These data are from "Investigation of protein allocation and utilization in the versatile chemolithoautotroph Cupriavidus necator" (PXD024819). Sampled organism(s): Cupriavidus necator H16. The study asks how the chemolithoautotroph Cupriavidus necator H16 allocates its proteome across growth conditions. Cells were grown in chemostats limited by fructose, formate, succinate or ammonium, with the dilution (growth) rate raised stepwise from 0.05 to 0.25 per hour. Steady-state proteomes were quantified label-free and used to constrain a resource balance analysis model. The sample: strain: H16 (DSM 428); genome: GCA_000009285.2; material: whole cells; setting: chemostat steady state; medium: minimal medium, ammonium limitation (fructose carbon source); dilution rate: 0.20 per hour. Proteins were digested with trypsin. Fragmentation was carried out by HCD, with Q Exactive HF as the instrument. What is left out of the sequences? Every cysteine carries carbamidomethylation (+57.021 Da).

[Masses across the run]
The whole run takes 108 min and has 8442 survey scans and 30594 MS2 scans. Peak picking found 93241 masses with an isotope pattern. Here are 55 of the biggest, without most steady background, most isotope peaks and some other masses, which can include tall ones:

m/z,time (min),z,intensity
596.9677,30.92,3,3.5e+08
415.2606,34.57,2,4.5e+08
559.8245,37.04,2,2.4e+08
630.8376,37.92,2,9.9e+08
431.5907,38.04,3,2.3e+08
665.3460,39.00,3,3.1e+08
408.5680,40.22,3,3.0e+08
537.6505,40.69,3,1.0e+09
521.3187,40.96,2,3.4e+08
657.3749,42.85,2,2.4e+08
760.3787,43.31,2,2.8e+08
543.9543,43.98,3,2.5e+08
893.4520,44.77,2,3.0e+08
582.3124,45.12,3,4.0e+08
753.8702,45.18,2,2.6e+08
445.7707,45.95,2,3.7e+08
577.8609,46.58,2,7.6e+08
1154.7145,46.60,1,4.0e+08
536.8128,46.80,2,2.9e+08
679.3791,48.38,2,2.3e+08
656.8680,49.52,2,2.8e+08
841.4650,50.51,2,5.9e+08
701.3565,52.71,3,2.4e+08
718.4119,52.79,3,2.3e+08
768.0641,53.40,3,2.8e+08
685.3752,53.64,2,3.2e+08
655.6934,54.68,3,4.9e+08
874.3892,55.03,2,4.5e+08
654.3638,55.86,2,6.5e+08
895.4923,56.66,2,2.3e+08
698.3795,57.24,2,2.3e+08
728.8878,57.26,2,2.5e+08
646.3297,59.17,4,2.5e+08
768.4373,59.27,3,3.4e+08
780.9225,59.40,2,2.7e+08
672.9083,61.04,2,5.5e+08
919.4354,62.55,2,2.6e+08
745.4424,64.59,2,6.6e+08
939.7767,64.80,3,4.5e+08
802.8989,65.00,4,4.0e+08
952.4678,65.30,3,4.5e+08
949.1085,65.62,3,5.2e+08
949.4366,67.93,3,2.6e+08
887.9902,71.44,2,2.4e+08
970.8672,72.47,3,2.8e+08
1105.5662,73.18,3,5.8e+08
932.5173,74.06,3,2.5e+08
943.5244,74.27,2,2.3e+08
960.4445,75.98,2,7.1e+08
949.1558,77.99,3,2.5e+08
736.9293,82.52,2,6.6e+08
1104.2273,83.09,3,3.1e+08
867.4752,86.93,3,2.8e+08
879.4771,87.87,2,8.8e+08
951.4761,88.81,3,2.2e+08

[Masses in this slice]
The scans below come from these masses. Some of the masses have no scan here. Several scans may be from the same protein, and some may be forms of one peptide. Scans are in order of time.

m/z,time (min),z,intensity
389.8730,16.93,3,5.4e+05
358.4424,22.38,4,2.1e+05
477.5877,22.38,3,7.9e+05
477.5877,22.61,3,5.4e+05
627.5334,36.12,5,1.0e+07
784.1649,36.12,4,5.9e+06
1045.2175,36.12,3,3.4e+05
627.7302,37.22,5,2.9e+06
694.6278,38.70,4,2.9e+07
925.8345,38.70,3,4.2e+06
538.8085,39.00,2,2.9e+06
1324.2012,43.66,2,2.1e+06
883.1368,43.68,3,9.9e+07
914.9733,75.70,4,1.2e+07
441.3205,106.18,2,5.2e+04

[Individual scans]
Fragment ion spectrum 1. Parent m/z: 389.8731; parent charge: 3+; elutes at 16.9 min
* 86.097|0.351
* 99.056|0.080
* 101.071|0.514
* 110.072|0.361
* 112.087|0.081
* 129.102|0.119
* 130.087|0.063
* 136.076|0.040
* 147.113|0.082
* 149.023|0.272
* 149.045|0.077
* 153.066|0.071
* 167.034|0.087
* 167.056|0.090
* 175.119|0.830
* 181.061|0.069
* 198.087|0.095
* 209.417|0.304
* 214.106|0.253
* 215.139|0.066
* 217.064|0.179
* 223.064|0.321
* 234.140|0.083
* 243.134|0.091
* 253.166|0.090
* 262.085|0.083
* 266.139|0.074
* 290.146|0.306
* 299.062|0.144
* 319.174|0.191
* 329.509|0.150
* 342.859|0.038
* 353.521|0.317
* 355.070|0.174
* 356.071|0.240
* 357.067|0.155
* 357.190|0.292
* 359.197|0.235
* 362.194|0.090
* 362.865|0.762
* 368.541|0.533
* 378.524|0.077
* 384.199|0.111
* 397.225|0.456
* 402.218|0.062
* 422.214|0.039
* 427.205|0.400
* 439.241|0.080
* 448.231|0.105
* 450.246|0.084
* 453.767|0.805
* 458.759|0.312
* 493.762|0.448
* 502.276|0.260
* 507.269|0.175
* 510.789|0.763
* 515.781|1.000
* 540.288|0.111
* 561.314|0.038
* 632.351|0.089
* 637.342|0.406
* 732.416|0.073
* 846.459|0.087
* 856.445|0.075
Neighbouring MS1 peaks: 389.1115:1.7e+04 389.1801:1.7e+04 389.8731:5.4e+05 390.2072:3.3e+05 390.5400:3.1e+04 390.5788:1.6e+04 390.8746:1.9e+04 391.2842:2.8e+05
Ion assignments:
m/z 175.119: y1+
m/z 290.146: y2+
m/z 427.205: y3+
m/z 214.106: y3++
m/z 540.288: y4+
m/z 637.342: y5+
m/z 319.174: y5++
m/z 397.225: y6++
m/z 453.767: y7++
m/z 510.789: y8++
m/z 262.085: b2+
m/z 266.139: b4++
m/z 502.276: y8-NH3++
m/z 198.087: b2-CH4SO+
m/z 368.541: precursor-CH4SO+++
m/z 384.199: precursor-NH3+++
m/z 86.097: L/I immonium
m/z 110.072: H immonium
m/z 112.087: R-NH3 immonium
Best hit: M[Oxidation]NLRPLHDR
P(correct): 0.98
From: Co-chaperonin GroES (groES, Q0KDR8)

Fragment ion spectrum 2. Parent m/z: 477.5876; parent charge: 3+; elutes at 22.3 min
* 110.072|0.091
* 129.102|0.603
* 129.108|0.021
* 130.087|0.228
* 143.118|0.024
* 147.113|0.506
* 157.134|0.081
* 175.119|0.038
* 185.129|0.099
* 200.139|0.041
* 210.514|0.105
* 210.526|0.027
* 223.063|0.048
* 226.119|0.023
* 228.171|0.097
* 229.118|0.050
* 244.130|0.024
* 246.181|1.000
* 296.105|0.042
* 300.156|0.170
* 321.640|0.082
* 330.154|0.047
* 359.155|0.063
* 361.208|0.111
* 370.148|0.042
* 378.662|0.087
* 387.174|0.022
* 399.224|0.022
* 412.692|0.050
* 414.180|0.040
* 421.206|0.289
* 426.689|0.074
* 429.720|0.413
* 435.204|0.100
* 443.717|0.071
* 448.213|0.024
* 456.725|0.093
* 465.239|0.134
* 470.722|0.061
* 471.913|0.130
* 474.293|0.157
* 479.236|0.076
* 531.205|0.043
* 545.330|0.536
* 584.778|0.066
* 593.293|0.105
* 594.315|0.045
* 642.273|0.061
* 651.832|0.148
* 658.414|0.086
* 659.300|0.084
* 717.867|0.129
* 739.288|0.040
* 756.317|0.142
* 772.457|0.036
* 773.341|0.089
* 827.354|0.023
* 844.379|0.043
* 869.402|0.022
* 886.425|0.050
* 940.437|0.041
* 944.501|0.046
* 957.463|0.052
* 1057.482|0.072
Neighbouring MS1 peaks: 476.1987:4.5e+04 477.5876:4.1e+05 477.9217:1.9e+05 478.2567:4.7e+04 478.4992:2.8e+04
Ion assignments:
m/z 147.113: y1+
m/z 246.181: y2+
m/z 361.208: y3+
m/z 474.293: y4+
m/z 545.330: y5+
m/z 658.414: y6+
m/z 772.457: y7+
m/z 944.501: y9+
m/z 594.315: y11++
m/z 651.832: y12++
m/z 244.130: b2+
m/z 359.155: b3+
m/z 659.300: b6+
m/z 330.154: b6++
m/z 773.341: b7+
m/z 387.174: b7++
m/z 886.425: b8+
m/z 443.717: b8++
m/z 957.463: b9+
m/z 479.236: b9++
m/z 593.293: b11++
m/z 129.102: y1-H2O+
m/z 130.087: y1-NH3+
m/z 228.171: y2-H2O+
m/z 226.119: b2-H2O+
m/z 642.273: b6-NH3+
m/z 321.640: b6-NH3++
m/z 756.317: b7-NH3+
m/z 378.662: b7-NH3++
m/z 869.402: b8-NH3+
m/z 435.204: b8-NH3++
m/z 940.437: b9-NH3+
m/z 470.722: b9-NH3++
m/z 584.778: b11-NH3++
m/z 471.913: precursor-NH3+++
m/z 157.134: int(IA-CO)
m/z 185.129: int(IA)
m/z 229.118: int(LD)
m/z 300.156: int(ALD)
m/z 399.224: int(ALDV)
Best hit: KDDKGN[Deamidated]NIALDVK
P(correct): 0.95
From: Co-chaperonin GroES (groES, Q0KDR8)

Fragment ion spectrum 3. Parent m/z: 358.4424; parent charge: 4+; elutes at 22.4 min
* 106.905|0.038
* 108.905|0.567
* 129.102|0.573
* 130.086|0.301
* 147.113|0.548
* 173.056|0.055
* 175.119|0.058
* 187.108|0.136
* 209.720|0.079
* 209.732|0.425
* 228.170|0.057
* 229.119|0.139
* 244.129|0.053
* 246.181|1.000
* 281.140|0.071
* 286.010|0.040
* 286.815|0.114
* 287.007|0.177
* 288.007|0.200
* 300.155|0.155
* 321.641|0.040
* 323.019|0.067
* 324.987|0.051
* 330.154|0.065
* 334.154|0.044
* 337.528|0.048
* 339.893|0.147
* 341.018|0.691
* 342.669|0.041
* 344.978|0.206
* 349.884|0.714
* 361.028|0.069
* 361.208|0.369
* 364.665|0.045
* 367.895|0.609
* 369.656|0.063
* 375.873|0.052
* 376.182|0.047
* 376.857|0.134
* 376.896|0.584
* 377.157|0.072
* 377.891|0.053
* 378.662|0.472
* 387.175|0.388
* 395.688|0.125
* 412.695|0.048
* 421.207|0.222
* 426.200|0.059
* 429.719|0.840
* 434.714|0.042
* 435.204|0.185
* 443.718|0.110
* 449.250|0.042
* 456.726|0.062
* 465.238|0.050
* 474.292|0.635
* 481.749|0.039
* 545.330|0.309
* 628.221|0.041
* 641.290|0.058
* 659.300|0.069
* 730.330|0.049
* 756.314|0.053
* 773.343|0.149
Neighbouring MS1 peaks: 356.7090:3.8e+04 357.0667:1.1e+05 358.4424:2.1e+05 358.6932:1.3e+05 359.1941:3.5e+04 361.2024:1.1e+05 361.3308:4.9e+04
The same neutral mass as scan 2, in a different charge state and at about the same time. Recurring here: that scan's b7+, b7++, b8++, y1+, y2+, y3+, y4+ and y5+.
Ion assignments:
m/z 147.113: y1+
m/z 246.181: y2+
m/z 361.208: y3+
m/z 474.292: y4+
m/z 545.330: y5+
m/z 244.129: b2+
m/z 659.300: b6+
m/z 330.154: b6++
m/z 773.343: b7+
m/z 387.175: b7++
m/z 443.718: b8++
m/z 129.102: y1-H2O+
m/z 130.086: y1-NH3+
m/z 228.170: y2-H2O+
m/z 641.290: b6-H2O+
m/z 321.641: b6-NH3++
m/z 756.314: b7-NH3+
m/z 378.662: b7-NH3++
m/z 434.714: b8-H2O++
m/z 435.204: b8-NH3++
m/z 300.155: int(ALD)
Best hit: KDDKGN[Deamidated]NIALDVK
P(correct): 0.85
Other contenders: KDDKGNN[Deamidated]IALDVK (confidence 0.10)
Localization is not certain.
From: Co-chaperonin GroES (groES, Q0KDR8)

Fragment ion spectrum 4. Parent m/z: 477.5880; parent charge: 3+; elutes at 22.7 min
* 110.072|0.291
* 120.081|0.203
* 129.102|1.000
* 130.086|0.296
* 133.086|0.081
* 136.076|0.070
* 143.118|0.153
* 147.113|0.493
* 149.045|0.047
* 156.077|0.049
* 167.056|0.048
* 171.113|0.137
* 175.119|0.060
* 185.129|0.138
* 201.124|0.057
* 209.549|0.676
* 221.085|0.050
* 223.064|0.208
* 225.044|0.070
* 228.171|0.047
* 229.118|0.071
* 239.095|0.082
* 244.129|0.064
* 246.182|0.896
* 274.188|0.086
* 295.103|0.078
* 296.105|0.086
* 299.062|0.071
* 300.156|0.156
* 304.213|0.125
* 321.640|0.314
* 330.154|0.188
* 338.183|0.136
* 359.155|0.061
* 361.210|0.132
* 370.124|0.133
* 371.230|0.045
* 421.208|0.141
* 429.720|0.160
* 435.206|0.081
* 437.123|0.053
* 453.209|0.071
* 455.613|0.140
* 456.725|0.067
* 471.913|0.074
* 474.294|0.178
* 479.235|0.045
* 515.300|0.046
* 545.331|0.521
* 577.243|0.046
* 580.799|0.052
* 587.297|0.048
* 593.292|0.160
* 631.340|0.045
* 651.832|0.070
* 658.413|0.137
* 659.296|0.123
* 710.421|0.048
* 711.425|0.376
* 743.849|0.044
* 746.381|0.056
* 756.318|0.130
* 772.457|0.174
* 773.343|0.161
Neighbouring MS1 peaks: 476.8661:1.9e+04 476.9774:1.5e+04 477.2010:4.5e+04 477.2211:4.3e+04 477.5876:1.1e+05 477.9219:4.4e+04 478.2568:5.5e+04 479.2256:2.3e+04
Same precursor as scan 2 and at about the same time. Recurring here: scan 2's y1+, y2+, y3+, y4+, y5+, y6+, y7+ and y12++.
Ion assignments:
m/z 147.113: y1+
m/z 246.182: y2+
m/z 361.210: y3+
m/z 474.294: y4+
m/z 545.331: y5+
m/z 658.413: y6+
m/z 772.457: y7+
m/z 651.832: y12++
m/z 244.129: b2+
m/z 359.155: b3+
m/z 659.296: b6+
m/z 330.154: b6++
m/z 773.343: b7+
m/z 479.235: b9++
m/z 593.292: b11++
m/z 129.102: y1-H2O+
m/z 130.086: y1-NH3+
m/z 228.171: y2-H2O+
m/z 321.640: b6-NH3++
m/z 756.318: b7-NH3+
m/z 435.206: b8-NH3++
m/z 471.913: precursor-NH3+++
m/z 185.129: int(IA)
m/z 201.124: int(LD-CO)
m/z 229.118: int(LD)
m/z 300.156: int(ALD)
Best hit: KDDKGN[Deamidated]NIALDVK
P(correct): 0.95
From: Co-chaperonin GroES (groES, Q0KDR8)

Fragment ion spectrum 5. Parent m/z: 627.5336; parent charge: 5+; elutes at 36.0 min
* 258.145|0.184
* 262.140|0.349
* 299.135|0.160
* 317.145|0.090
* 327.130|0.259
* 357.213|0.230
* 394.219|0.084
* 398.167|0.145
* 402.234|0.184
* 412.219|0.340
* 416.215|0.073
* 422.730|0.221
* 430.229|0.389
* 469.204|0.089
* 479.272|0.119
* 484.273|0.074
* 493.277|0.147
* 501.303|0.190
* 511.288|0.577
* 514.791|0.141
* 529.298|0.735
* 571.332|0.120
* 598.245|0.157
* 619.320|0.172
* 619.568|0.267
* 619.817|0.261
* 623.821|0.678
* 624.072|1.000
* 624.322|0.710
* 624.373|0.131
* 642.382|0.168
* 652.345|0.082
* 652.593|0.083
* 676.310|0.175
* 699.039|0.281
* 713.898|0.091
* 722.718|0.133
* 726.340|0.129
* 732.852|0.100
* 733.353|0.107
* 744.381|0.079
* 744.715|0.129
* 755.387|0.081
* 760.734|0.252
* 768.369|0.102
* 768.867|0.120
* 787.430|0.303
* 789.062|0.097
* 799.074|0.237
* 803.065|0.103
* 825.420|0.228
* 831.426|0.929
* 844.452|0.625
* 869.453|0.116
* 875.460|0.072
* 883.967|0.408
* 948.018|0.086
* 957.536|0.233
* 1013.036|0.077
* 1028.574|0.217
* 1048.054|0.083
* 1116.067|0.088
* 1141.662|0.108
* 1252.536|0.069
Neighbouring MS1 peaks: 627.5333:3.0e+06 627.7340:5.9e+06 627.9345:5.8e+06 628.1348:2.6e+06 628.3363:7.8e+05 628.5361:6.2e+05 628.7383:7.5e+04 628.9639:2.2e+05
Ion assignments:
m/z 262.140: y2+
m/z 787.430: y7+
m/z 394.219: y7++
m/z 844.452: y8+
m/z 422.730: y8++
m/z 957.536: y9+
m/z 479.272: y9++
m/z 1028.574: y10+
m/z 514.791: y10++
m/z 1141.662: y11+
m/z 571.332: y11++
m/z 713.898: y14++
m/z 883.967: y17++
m/z 948.018: y18++
m/z 1048.054: y20++
m/z 699.039: y20+++
m/z 722.718: y21+++
m/z 760.734: y22+++
m/z 799.074: y23+++
m/z 831.426: y24+++
m/z 317.145: b4+
m/z 430.229: b5+
m/z 529.298: b6+
m/z 642.382: b7+
m/z 875.460: y17-NH3++
m/z 299.135: b4-H2O+
m/z 412.219: b5-H2O+
m/z 511.288: b6-H2O+
m/z 624.373: b7-H2O+
m/z 402.234: a5+
m/z 501.303: a6+
m/z 258.145: int(EK)
m/z 327.130: int(PDN)
m/z 357.213: int(SGIV)
m/z 398.167: int(PDNA)
m/z 469.204: int(PDNAA)
m/z 598.245: int(PDNAAE)
Best hit: TASGIVIPDNAAEKPDQGEVLAIGPGKKDDK
P(correct): 0.99
From: Co-chaperonin GroES (groES, Q0KDR8)

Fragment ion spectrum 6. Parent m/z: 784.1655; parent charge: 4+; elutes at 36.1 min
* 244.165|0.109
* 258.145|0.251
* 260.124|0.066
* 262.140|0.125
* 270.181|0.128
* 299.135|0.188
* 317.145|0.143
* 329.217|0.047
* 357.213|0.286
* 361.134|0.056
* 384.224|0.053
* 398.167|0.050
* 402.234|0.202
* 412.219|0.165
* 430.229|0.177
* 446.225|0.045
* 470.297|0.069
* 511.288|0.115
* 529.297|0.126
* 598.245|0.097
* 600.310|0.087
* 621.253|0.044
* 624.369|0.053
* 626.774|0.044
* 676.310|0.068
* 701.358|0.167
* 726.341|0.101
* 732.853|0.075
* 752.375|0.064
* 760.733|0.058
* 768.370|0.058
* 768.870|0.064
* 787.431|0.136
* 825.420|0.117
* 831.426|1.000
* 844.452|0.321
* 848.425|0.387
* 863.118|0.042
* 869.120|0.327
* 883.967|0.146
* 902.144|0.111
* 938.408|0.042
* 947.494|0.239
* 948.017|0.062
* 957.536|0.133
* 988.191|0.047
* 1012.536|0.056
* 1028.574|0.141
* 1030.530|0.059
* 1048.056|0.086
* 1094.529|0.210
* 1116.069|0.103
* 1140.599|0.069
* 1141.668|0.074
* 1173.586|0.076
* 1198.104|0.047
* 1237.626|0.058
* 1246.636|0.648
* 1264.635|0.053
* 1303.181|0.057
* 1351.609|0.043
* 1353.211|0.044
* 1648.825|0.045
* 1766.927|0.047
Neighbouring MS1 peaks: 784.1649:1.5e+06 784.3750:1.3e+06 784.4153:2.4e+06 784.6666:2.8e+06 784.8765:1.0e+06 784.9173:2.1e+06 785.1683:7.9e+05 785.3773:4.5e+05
Same neutral mass as scan 5, in a different charge state and at about the same time. Shared peaks include that scan's y8+, y9+, y10+, y17++, y18++, y20++, y22+++ and y24+++.
Ion assignments:
m/z 262.140: y2+
m/z 787.431: y7+
m/z 844.452: y8+
m/z 957.536: y9+
m/z 1028.574: y10+
m/z 1766.927: y17+
m/z 883.967: y17++
m/z 948.017: y18++
m/z 1012.536: y19++
m/z 1048.056: y20++
m/z 1140.599: y22++
m/z 760.733: y22+++
m/z 1198.104: y23++
m/z 1246.636: y24++
m/z 831.426: y24+++
m/z 1303.181: y25++
m/z 869.120: y25+++
m/z 902.144: y26+++
m/z 260.124: b3+
m/z 317.145: b4+
m/z 430.229: b5+
m/z 529.297: b6+
m/z 1237.626: y24-H2O++
m/z 299.135: b4-H2O+
m/z 412.219: b5-H2O+
m/z 511.288: b6-H2O+
m/z 624.369: b7-H2O+
m/z 402.234: a5+
m/z 258.145: int(EK)
m/z 270.181: int(GIV)
m/z 357.213: int(SGIV)
m/z 398.167: int(PDNA)
m/z 598.245: int(PDNAAE)
Best hit: TASGIVIPDNAAEKPDQGEVLAIGPGKKDDK
P(correct): 0.99
From: Co-chaperonin GroES (groES, Q0KDR8)

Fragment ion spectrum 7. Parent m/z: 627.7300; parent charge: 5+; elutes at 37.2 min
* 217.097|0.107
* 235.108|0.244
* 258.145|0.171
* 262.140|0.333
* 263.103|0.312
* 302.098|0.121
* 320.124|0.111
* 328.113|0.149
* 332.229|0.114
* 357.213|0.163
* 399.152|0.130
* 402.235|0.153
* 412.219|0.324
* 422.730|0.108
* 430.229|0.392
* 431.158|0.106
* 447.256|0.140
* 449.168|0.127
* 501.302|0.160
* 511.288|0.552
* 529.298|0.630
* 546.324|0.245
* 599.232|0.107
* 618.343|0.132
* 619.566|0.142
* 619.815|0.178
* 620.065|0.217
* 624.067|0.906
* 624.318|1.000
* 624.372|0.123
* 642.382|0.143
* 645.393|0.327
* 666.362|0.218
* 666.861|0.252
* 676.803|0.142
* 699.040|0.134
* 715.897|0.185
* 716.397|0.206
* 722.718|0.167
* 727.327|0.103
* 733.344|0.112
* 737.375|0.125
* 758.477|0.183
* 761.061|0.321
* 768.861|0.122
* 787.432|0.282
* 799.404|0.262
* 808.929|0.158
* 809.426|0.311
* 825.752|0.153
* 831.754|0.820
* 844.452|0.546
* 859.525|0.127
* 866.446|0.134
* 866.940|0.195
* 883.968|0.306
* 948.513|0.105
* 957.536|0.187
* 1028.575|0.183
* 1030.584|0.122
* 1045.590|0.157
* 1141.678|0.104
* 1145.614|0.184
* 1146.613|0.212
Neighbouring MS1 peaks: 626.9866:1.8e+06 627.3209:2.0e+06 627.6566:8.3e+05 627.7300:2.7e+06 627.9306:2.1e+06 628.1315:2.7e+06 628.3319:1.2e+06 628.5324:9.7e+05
Against scan 6, the neutral mass is about 0.98 Da heavier. Shared peaks include that scan's b5+, b6+, y2+, y7+, y8+, y9+, y10+ and y17++. Moved by the same mass, divided by the ion's charge: scan 6's y22+++ to 761.061, y24+++ to 831.754.
Ion assignments:
m/z 262.140: y2+
m/z 787.432: y7+
m/z 844.452: y8+
m/z 422.730: y8++
m/z 957.536: y9+
m/z 1028.575: y10+
m/z 883.968: y17++
m/z 699.040: y20+++
m/z 722.718: y21+++
m/z 761.061: y22+++
m/z 799.404: y23+++
m/z 831.754: y24+++
m/z 430.229: b5+
m/z 529.298: b6+
m/z 642.382: b7+
m/z 412.219: b5-H2O+
m/z 511.288: b6-H2O+
m/z 624.372: b7-H2O+
m/z 402.235: a5+
m/z 501.302: a6+
m/z 258.145: int(EK)
m/z 302.098: int(DN[Deamidated]A)
m/z 328.113: int(PDN[Deamidated])
m/z 357.213: int(SGIV)
m/z 399.152: int(PDN[Deamidated]A)
m/z 599.232: int(PDN[Deamidated]AAE)
Best hit: TASGIVIPDN[Deamidated]AAEKPDQGEVLAIGPGKKDDK
P(correct): 0.70
Other contenders: anything else (confidence 0.30)
From: Co-chaperonin GroES (groES, Q0KDR8), if the peptide is right

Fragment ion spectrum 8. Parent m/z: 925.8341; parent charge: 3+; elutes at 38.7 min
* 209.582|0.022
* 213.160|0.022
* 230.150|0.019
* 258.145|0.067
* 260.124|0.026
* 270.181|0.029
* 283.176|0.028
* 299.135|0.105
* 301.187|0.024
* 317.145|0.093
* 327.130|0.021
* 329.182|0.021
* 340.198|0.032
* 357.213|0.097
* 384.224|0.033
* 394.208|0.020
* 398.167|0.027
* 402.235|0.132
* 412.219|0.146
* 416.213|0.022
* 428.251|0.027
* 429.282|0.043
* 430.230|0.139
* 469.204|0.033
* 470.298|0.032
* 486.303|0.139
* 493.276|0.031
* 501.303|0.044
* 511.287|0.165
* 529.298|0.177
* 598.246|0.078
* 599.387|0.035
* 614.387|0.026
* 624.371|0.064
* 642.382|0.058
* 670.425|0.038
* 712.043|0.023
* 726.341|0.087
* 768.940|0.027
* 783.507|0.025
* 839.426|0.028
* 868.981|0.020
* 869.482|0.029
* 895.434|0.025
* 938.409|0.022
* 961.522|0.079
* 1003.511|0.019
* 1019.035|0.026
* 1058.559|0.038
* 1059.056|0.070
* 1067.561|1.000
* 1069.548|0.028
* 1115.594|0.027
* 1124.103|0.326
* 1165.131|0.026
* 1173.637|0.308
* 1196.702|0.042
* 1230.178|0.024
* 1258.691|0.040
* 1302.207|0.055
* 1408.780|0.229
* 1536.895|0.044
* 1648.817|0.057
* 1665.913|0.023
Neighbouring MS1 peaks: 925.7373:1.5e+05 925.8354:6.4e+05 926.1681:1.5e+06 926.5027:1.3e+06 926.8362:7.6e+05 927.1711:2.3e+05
Against scan 5, the neutral mass is about 358.15 Da lighter. Recurring here: that scan's b4+, b5+, b6+ and b7+. Moved by the same mass: scan 5's y7+ to 429.282 (y4+ here), y8+ to 486.303 (y5+ here), y9+ to 599.387 (y6+ here), y10+ to 670.425 (y7+ here), y11+ to 783.507 (y8+ here).
Ion assignments:
m/z 429.282: y4+
m/z 486.303: y5+
m/z 599.387: y6+
m/z 670.425: y7+
m/z 783.507: y8+
m/z 1196.702: y12+
m/z 1408.780: y14+
m/z 768.940: y15++
m/z 1665.913: y16+
m/z 868.981: y17++
m/z 961.522: y19++
m/z 1019.035: y20++
m/z 1067.561: y21++
m/z 1124.103: y22++
m/z 1173.637: y23++
m/z 1230.178: y24++
m/z 1258.691: y25++
m/z 1302.207: y26++
m/z 260.124: b3+
m/z 317.145: b4+
m/z 430.230: b5+
m/z 529.298: b6+
m/z 642.382: b7+
m/z 1058.559: y21-H2O++
m/z 1059.056: y21-NH3++
m/z 1115.594: y22-NH3++
m/z 1165.131: y23-NH3++
m/z 299.135: b4-H2O+
m/z 412.219: b5-H2O+
m/z 511.287: b6-H2O+
m/z 624.371: b7-H2O+
m/z 402.235: a5+
m/z 501.303: a6+
m/z 614.387: a7+
m/z 213.160: int(IV)
m/z 230.150: int(EK-CO)
m/z 258.145: int(EK)
m/z 270.181: int(GIV)
m/z 283.176: int(PGK)
m/z 327.130: int(PDN)
m/z 329.182: int(AEK)
m/z 340.198: int(GPGK)
m/z 357.213: int(SGIV)
m/z 398.167: int(PDNA)
m/z 469.204: int(PDNAA)
m/z 598.246: int(PDNAAE)
m/z 869.482: y17++ iso1
Best hit: TASGIVIPDNAAEKPDQGEVLAIGPGKK
P(correct): 0.99
From: Co-chaperonin GroES (groES, Q0KDR8)

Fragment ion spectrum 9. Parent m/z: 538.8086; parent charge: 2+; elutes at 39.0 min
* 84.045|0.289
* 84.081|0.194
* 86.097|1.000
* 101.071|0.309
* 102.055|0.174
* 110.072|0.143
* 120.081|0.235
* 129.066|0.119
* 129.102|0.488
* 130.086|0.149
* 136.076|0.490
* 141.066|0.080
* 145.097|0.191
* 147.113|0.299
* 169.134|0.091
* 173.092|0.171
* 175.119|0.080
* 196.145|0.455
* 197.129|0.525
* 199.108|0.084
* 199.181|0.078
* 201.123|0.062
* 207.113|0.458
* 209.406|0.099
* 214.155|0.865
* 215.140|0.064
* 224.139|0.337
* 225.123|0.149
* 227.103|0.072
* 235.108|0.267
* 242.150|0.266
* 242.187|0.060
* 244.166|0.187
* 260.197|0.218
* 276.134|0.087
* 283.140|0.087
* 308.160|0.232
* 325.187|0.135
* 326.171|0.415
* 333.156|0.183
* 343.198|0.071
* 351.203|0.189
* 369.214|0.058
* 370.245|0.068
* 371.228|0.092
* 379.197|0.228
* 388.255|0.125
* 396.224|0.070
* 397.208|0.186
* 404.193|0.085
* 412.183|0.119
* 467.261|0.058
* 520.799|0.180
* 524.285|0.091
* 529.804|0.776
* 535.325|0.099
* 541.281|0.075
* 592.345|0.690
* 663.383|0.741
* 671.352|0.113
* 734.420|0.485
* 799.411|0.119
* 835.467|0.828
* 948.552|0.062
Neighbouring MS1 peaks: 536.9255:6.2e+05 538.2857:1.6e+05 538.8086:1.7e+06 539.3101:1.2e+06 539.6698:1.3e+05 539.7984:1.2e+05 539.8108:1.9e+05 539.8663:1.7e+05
Ion assignments:
m/z 147.113: y1+
m/z 260.197: y2+
m/z 388.255: y3+
m/z 535.325: y4+
m/z 592.345: y5+
m/z 663.383: y6+
m/z 734.420: y7+
m/z 835.467: y8+
m/z 948.552: y9+
m/z 242.150: b2+
m/z 343.198: b3+
m/z 129.102: y1-H2O+
m/z 130.086: y1-NH3+
m/z 242.187: y2-H2O+
m/z 370.245: y3-H2O+
m/z 371.228: y3-NH3+
m/z 224.139: b2-H2O+
m/z 225.123: b2-NH3+
m/z 325.187: b3-H2O+
m/z 326.171: b3-NH3+
m/z 396.224: b4-H2O+
m/z 397.208: b4-NH3+
m/z 467.261: b5-H2O+
m/z 524.285: b6-H2O+
m/z 671.352: b7-H2O+
m/z 799.411: b8-H2O+
m/z 101.071: a1+
m/z 214.155: a2+
m/z 529.804: precursor-H2O++
m/z 129.066: int(AG)
m/z 145.097: int(TA-CO)
m/z 173.092: int(TA)
m/z 197.129: int(LT-H2O)
m/z 215.140: int(LT)
m/z 276.134: int(FQ)
m/z 333.156: int(GFQ)
m/z 404.193: int(AGFQ)
m/z 84.045: Q-NH3 immonium
m/z 84.081: K-NH3 immonium
m/z 86.097: L/I immonium
m/z 120.081: F immonium
Best hit: QLTAAGFQLK
P(correct): 0.99
From: Putative regulatory protein FmdB zinc ribbon domain-containing protein (H16_A0451, Q0KEH0)

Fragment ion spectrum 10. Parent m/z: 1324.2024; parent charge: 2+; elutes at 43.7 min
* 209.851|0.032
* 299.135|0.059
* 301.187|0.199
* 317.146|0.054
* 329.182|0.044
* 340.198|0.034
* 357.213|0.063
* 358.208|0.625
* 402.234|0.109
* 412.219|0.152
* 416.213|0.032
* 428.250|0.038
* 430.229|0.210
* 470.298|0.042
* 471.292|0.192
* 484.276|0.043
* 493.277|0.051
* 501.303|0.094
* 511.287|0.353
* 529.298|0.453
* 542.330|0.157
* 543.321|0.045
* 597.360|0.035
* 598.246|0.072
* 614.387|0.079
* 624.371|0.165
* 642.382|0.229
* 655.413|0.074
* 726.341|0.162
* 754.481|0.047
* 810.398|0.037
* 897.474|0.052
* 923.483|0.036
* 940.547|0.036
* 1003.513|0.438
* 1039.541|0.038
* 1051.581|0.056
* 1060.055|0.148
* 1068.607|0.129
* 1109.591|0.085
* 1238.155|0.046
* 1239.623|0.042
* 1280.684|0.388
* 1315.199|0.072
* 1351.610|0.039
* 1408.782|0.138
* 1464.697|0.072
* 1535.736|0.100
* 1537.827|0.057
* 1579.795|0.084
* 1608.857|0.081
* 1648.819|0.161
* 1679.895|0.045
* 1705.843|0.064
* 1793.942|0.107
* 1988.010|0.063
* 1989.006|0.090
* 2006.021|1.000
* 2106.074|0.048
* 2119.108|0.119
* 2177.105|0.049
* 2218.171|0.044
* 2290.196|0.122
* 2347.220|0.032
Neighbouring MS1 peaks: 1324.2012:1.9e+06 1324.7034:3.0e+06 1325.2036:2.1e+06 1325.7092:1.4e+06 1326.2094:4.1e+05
Against scan 8, this peptide measures about 128.09 Da lighter. Shared peaks include that scan's b4+, b5+, b6+ and b7+. Shifted by that mass: scan 8's y4+ to 301.187 (y3+ here), y5+ to 358.208 (y4+ here), y6+ to 471.292 (y5+ here), y7+ to 542.330 (y6+ here), y8+ to 655.413 (y7+ here).
Ion assignments:
m/z 301.187: y3+
m/z 358.208: y4+
m/z 471.292: y5+
m/z 542.330: y6+
m/z 655.413: y7+
m/z 754.481: y8+
m/z 940.547: y10+
m/z 1068.607: y11+
m/z 1280.684: y13+
m/z 1408.782: y14+
m/z 1537.827: y15+
m/z 1608.857: y16+
m/z 1679.895: y17+
m/z 1793.942: y18+
m/z 897.474: y18++
m/z 2006.021: y20+
m/z 1003.513: y20++
m/z 2119.108: y21+
m/z 1060.055: y21++
m/z 2218.171: y22+
m/z 1109.591: y22++
m/z 1238.155: y25++
m/z 317.146: b4+
m/z 430.229: b5+
m/z 529.298: b6+
m/z 642.382: b7+
m/z 1039.541: b11+
m/z 1239.623: b13+
m/z 1579.795: b16+
m/z 2106.074: b21+
m/z 2177.105: b22+
m/z 2290.196: b23+
m/z 2347.220: b24+
m/z 340.198: y4-H2O+
m/z 1051.581: y11-NH3+
m/z 1988.010: y20-H2O+
m/z 1989.006: y20-NH3+
m/z 299.135: b4-H2O+
m/z 412.219: b5-H2O+
m/z 511.287: b6-H2O+
m/z 624.371: b7-H2O+
m/z 402.234: a5+
m/z 501.303: a6+
m/z 614.387: a7+
m/z 1315.199: precursor-H2O++
m/z 329.182: int(AEK)
m/z 357.213: int(SGIV)
m/z 598.246: int(PDNAAE)
Best hit: TASGIVIPDNAAEKPDQGEVLAIGPGK
P(correct): 0.99
From: Co-chaperonin GroES (groES, Q0KDR8)

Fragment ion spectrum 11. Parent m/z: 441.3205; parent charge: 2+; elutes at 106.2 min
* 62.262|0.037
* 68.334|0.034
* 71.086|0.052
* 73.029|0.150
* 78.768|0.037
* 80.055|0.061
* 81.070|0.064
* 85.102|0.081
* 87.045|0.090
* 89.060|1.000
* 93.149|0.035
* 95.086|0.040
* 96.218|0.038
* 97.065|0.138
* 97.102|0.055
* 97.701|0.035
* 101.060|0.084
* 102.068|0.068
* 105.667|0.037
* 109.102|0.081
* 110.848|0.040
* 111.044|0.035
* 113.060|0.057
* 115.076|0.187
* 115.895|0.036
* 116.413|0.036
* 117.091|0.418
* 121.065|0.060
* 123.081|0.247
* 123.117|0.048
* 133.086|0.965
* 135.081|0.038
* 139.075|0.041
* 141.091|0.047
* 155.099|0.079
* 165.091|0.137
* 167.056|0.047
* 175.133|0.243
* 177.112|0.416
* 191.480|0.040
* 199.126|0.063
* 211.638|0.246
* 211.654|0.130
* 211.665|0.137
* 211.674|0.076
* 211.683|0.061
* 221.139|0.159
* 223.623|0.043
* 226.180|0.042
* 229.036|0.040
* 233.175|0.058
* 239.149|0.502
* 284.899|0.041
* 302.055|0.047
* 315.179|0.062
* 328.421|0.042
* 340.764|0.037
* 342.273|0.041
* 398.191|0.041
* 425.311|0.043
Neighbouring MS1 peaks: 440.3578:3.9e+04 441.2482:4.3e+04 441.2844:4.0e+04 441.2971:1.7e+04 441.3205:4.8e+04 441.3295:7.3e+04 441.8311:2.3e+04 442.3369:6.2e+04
Ion assignments: no assignments
Best hit: unidentified

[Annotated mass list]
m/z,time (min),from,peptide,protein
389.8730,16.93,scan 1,M[Oxidation]NLRPLHDR,groES
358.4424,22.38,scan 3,KDDKGN[Deamidated]NIALDVK (site uncertain),groES
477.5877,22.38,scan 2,KDDKGN[Deamidated]NIALDVK,groES
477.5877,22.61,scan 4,KDDKGN[Deamidated]NIALDVK,groES
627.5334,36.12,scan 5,TASGIVIPDNAAEKPDQGEVLAIGPGKKDDK,groES
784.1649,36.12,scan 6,TASGIVIPDNAAEKPDQGEVLAIGPGKKDDK,groES
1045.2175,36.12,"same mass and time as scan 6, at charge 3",TASGIVIPDNAAEKPDQGEVLAIGPGKKDDK,groES
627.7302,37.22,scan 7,TASGIVIPDN[Deamidated]AAEKPDQGEVLAIGPGKKDDK (uncertain),"groES, if the peptide is right"
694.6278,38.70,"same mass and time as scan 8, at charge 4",TASGIVIPDNAAEKPDQGEVLAIGPGKK,groES
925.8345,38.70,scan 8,TASGIVIPDNAAEKPDQGEVLAIGPGKK,groES
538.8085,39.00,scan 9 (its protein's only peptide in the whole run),QLTAAGFQLK,Putative regulatory protein FmdB zinc ribbon domain-containing protein (Q0KEH0) (rests on one peptide)
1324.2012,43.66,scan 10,TASGIVIPDNAAEKPDQGEVLAIGPGK,groES
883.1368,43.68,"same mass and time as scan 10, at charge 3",TASGIVIPDNAAEKPDQGEVLAIGPGK,groES
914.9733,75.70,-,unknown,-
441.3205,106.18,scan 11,unknown,-

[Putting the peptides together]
- Scans 1, 2, 3, 4, 5, 6, 8 and 10: 5 peptides of Co-chaperonin GroES (groES, Q0KDR8). These scans cover residues 1-9 and 21-60 of its 96 residues. Scan 7 may belong here too.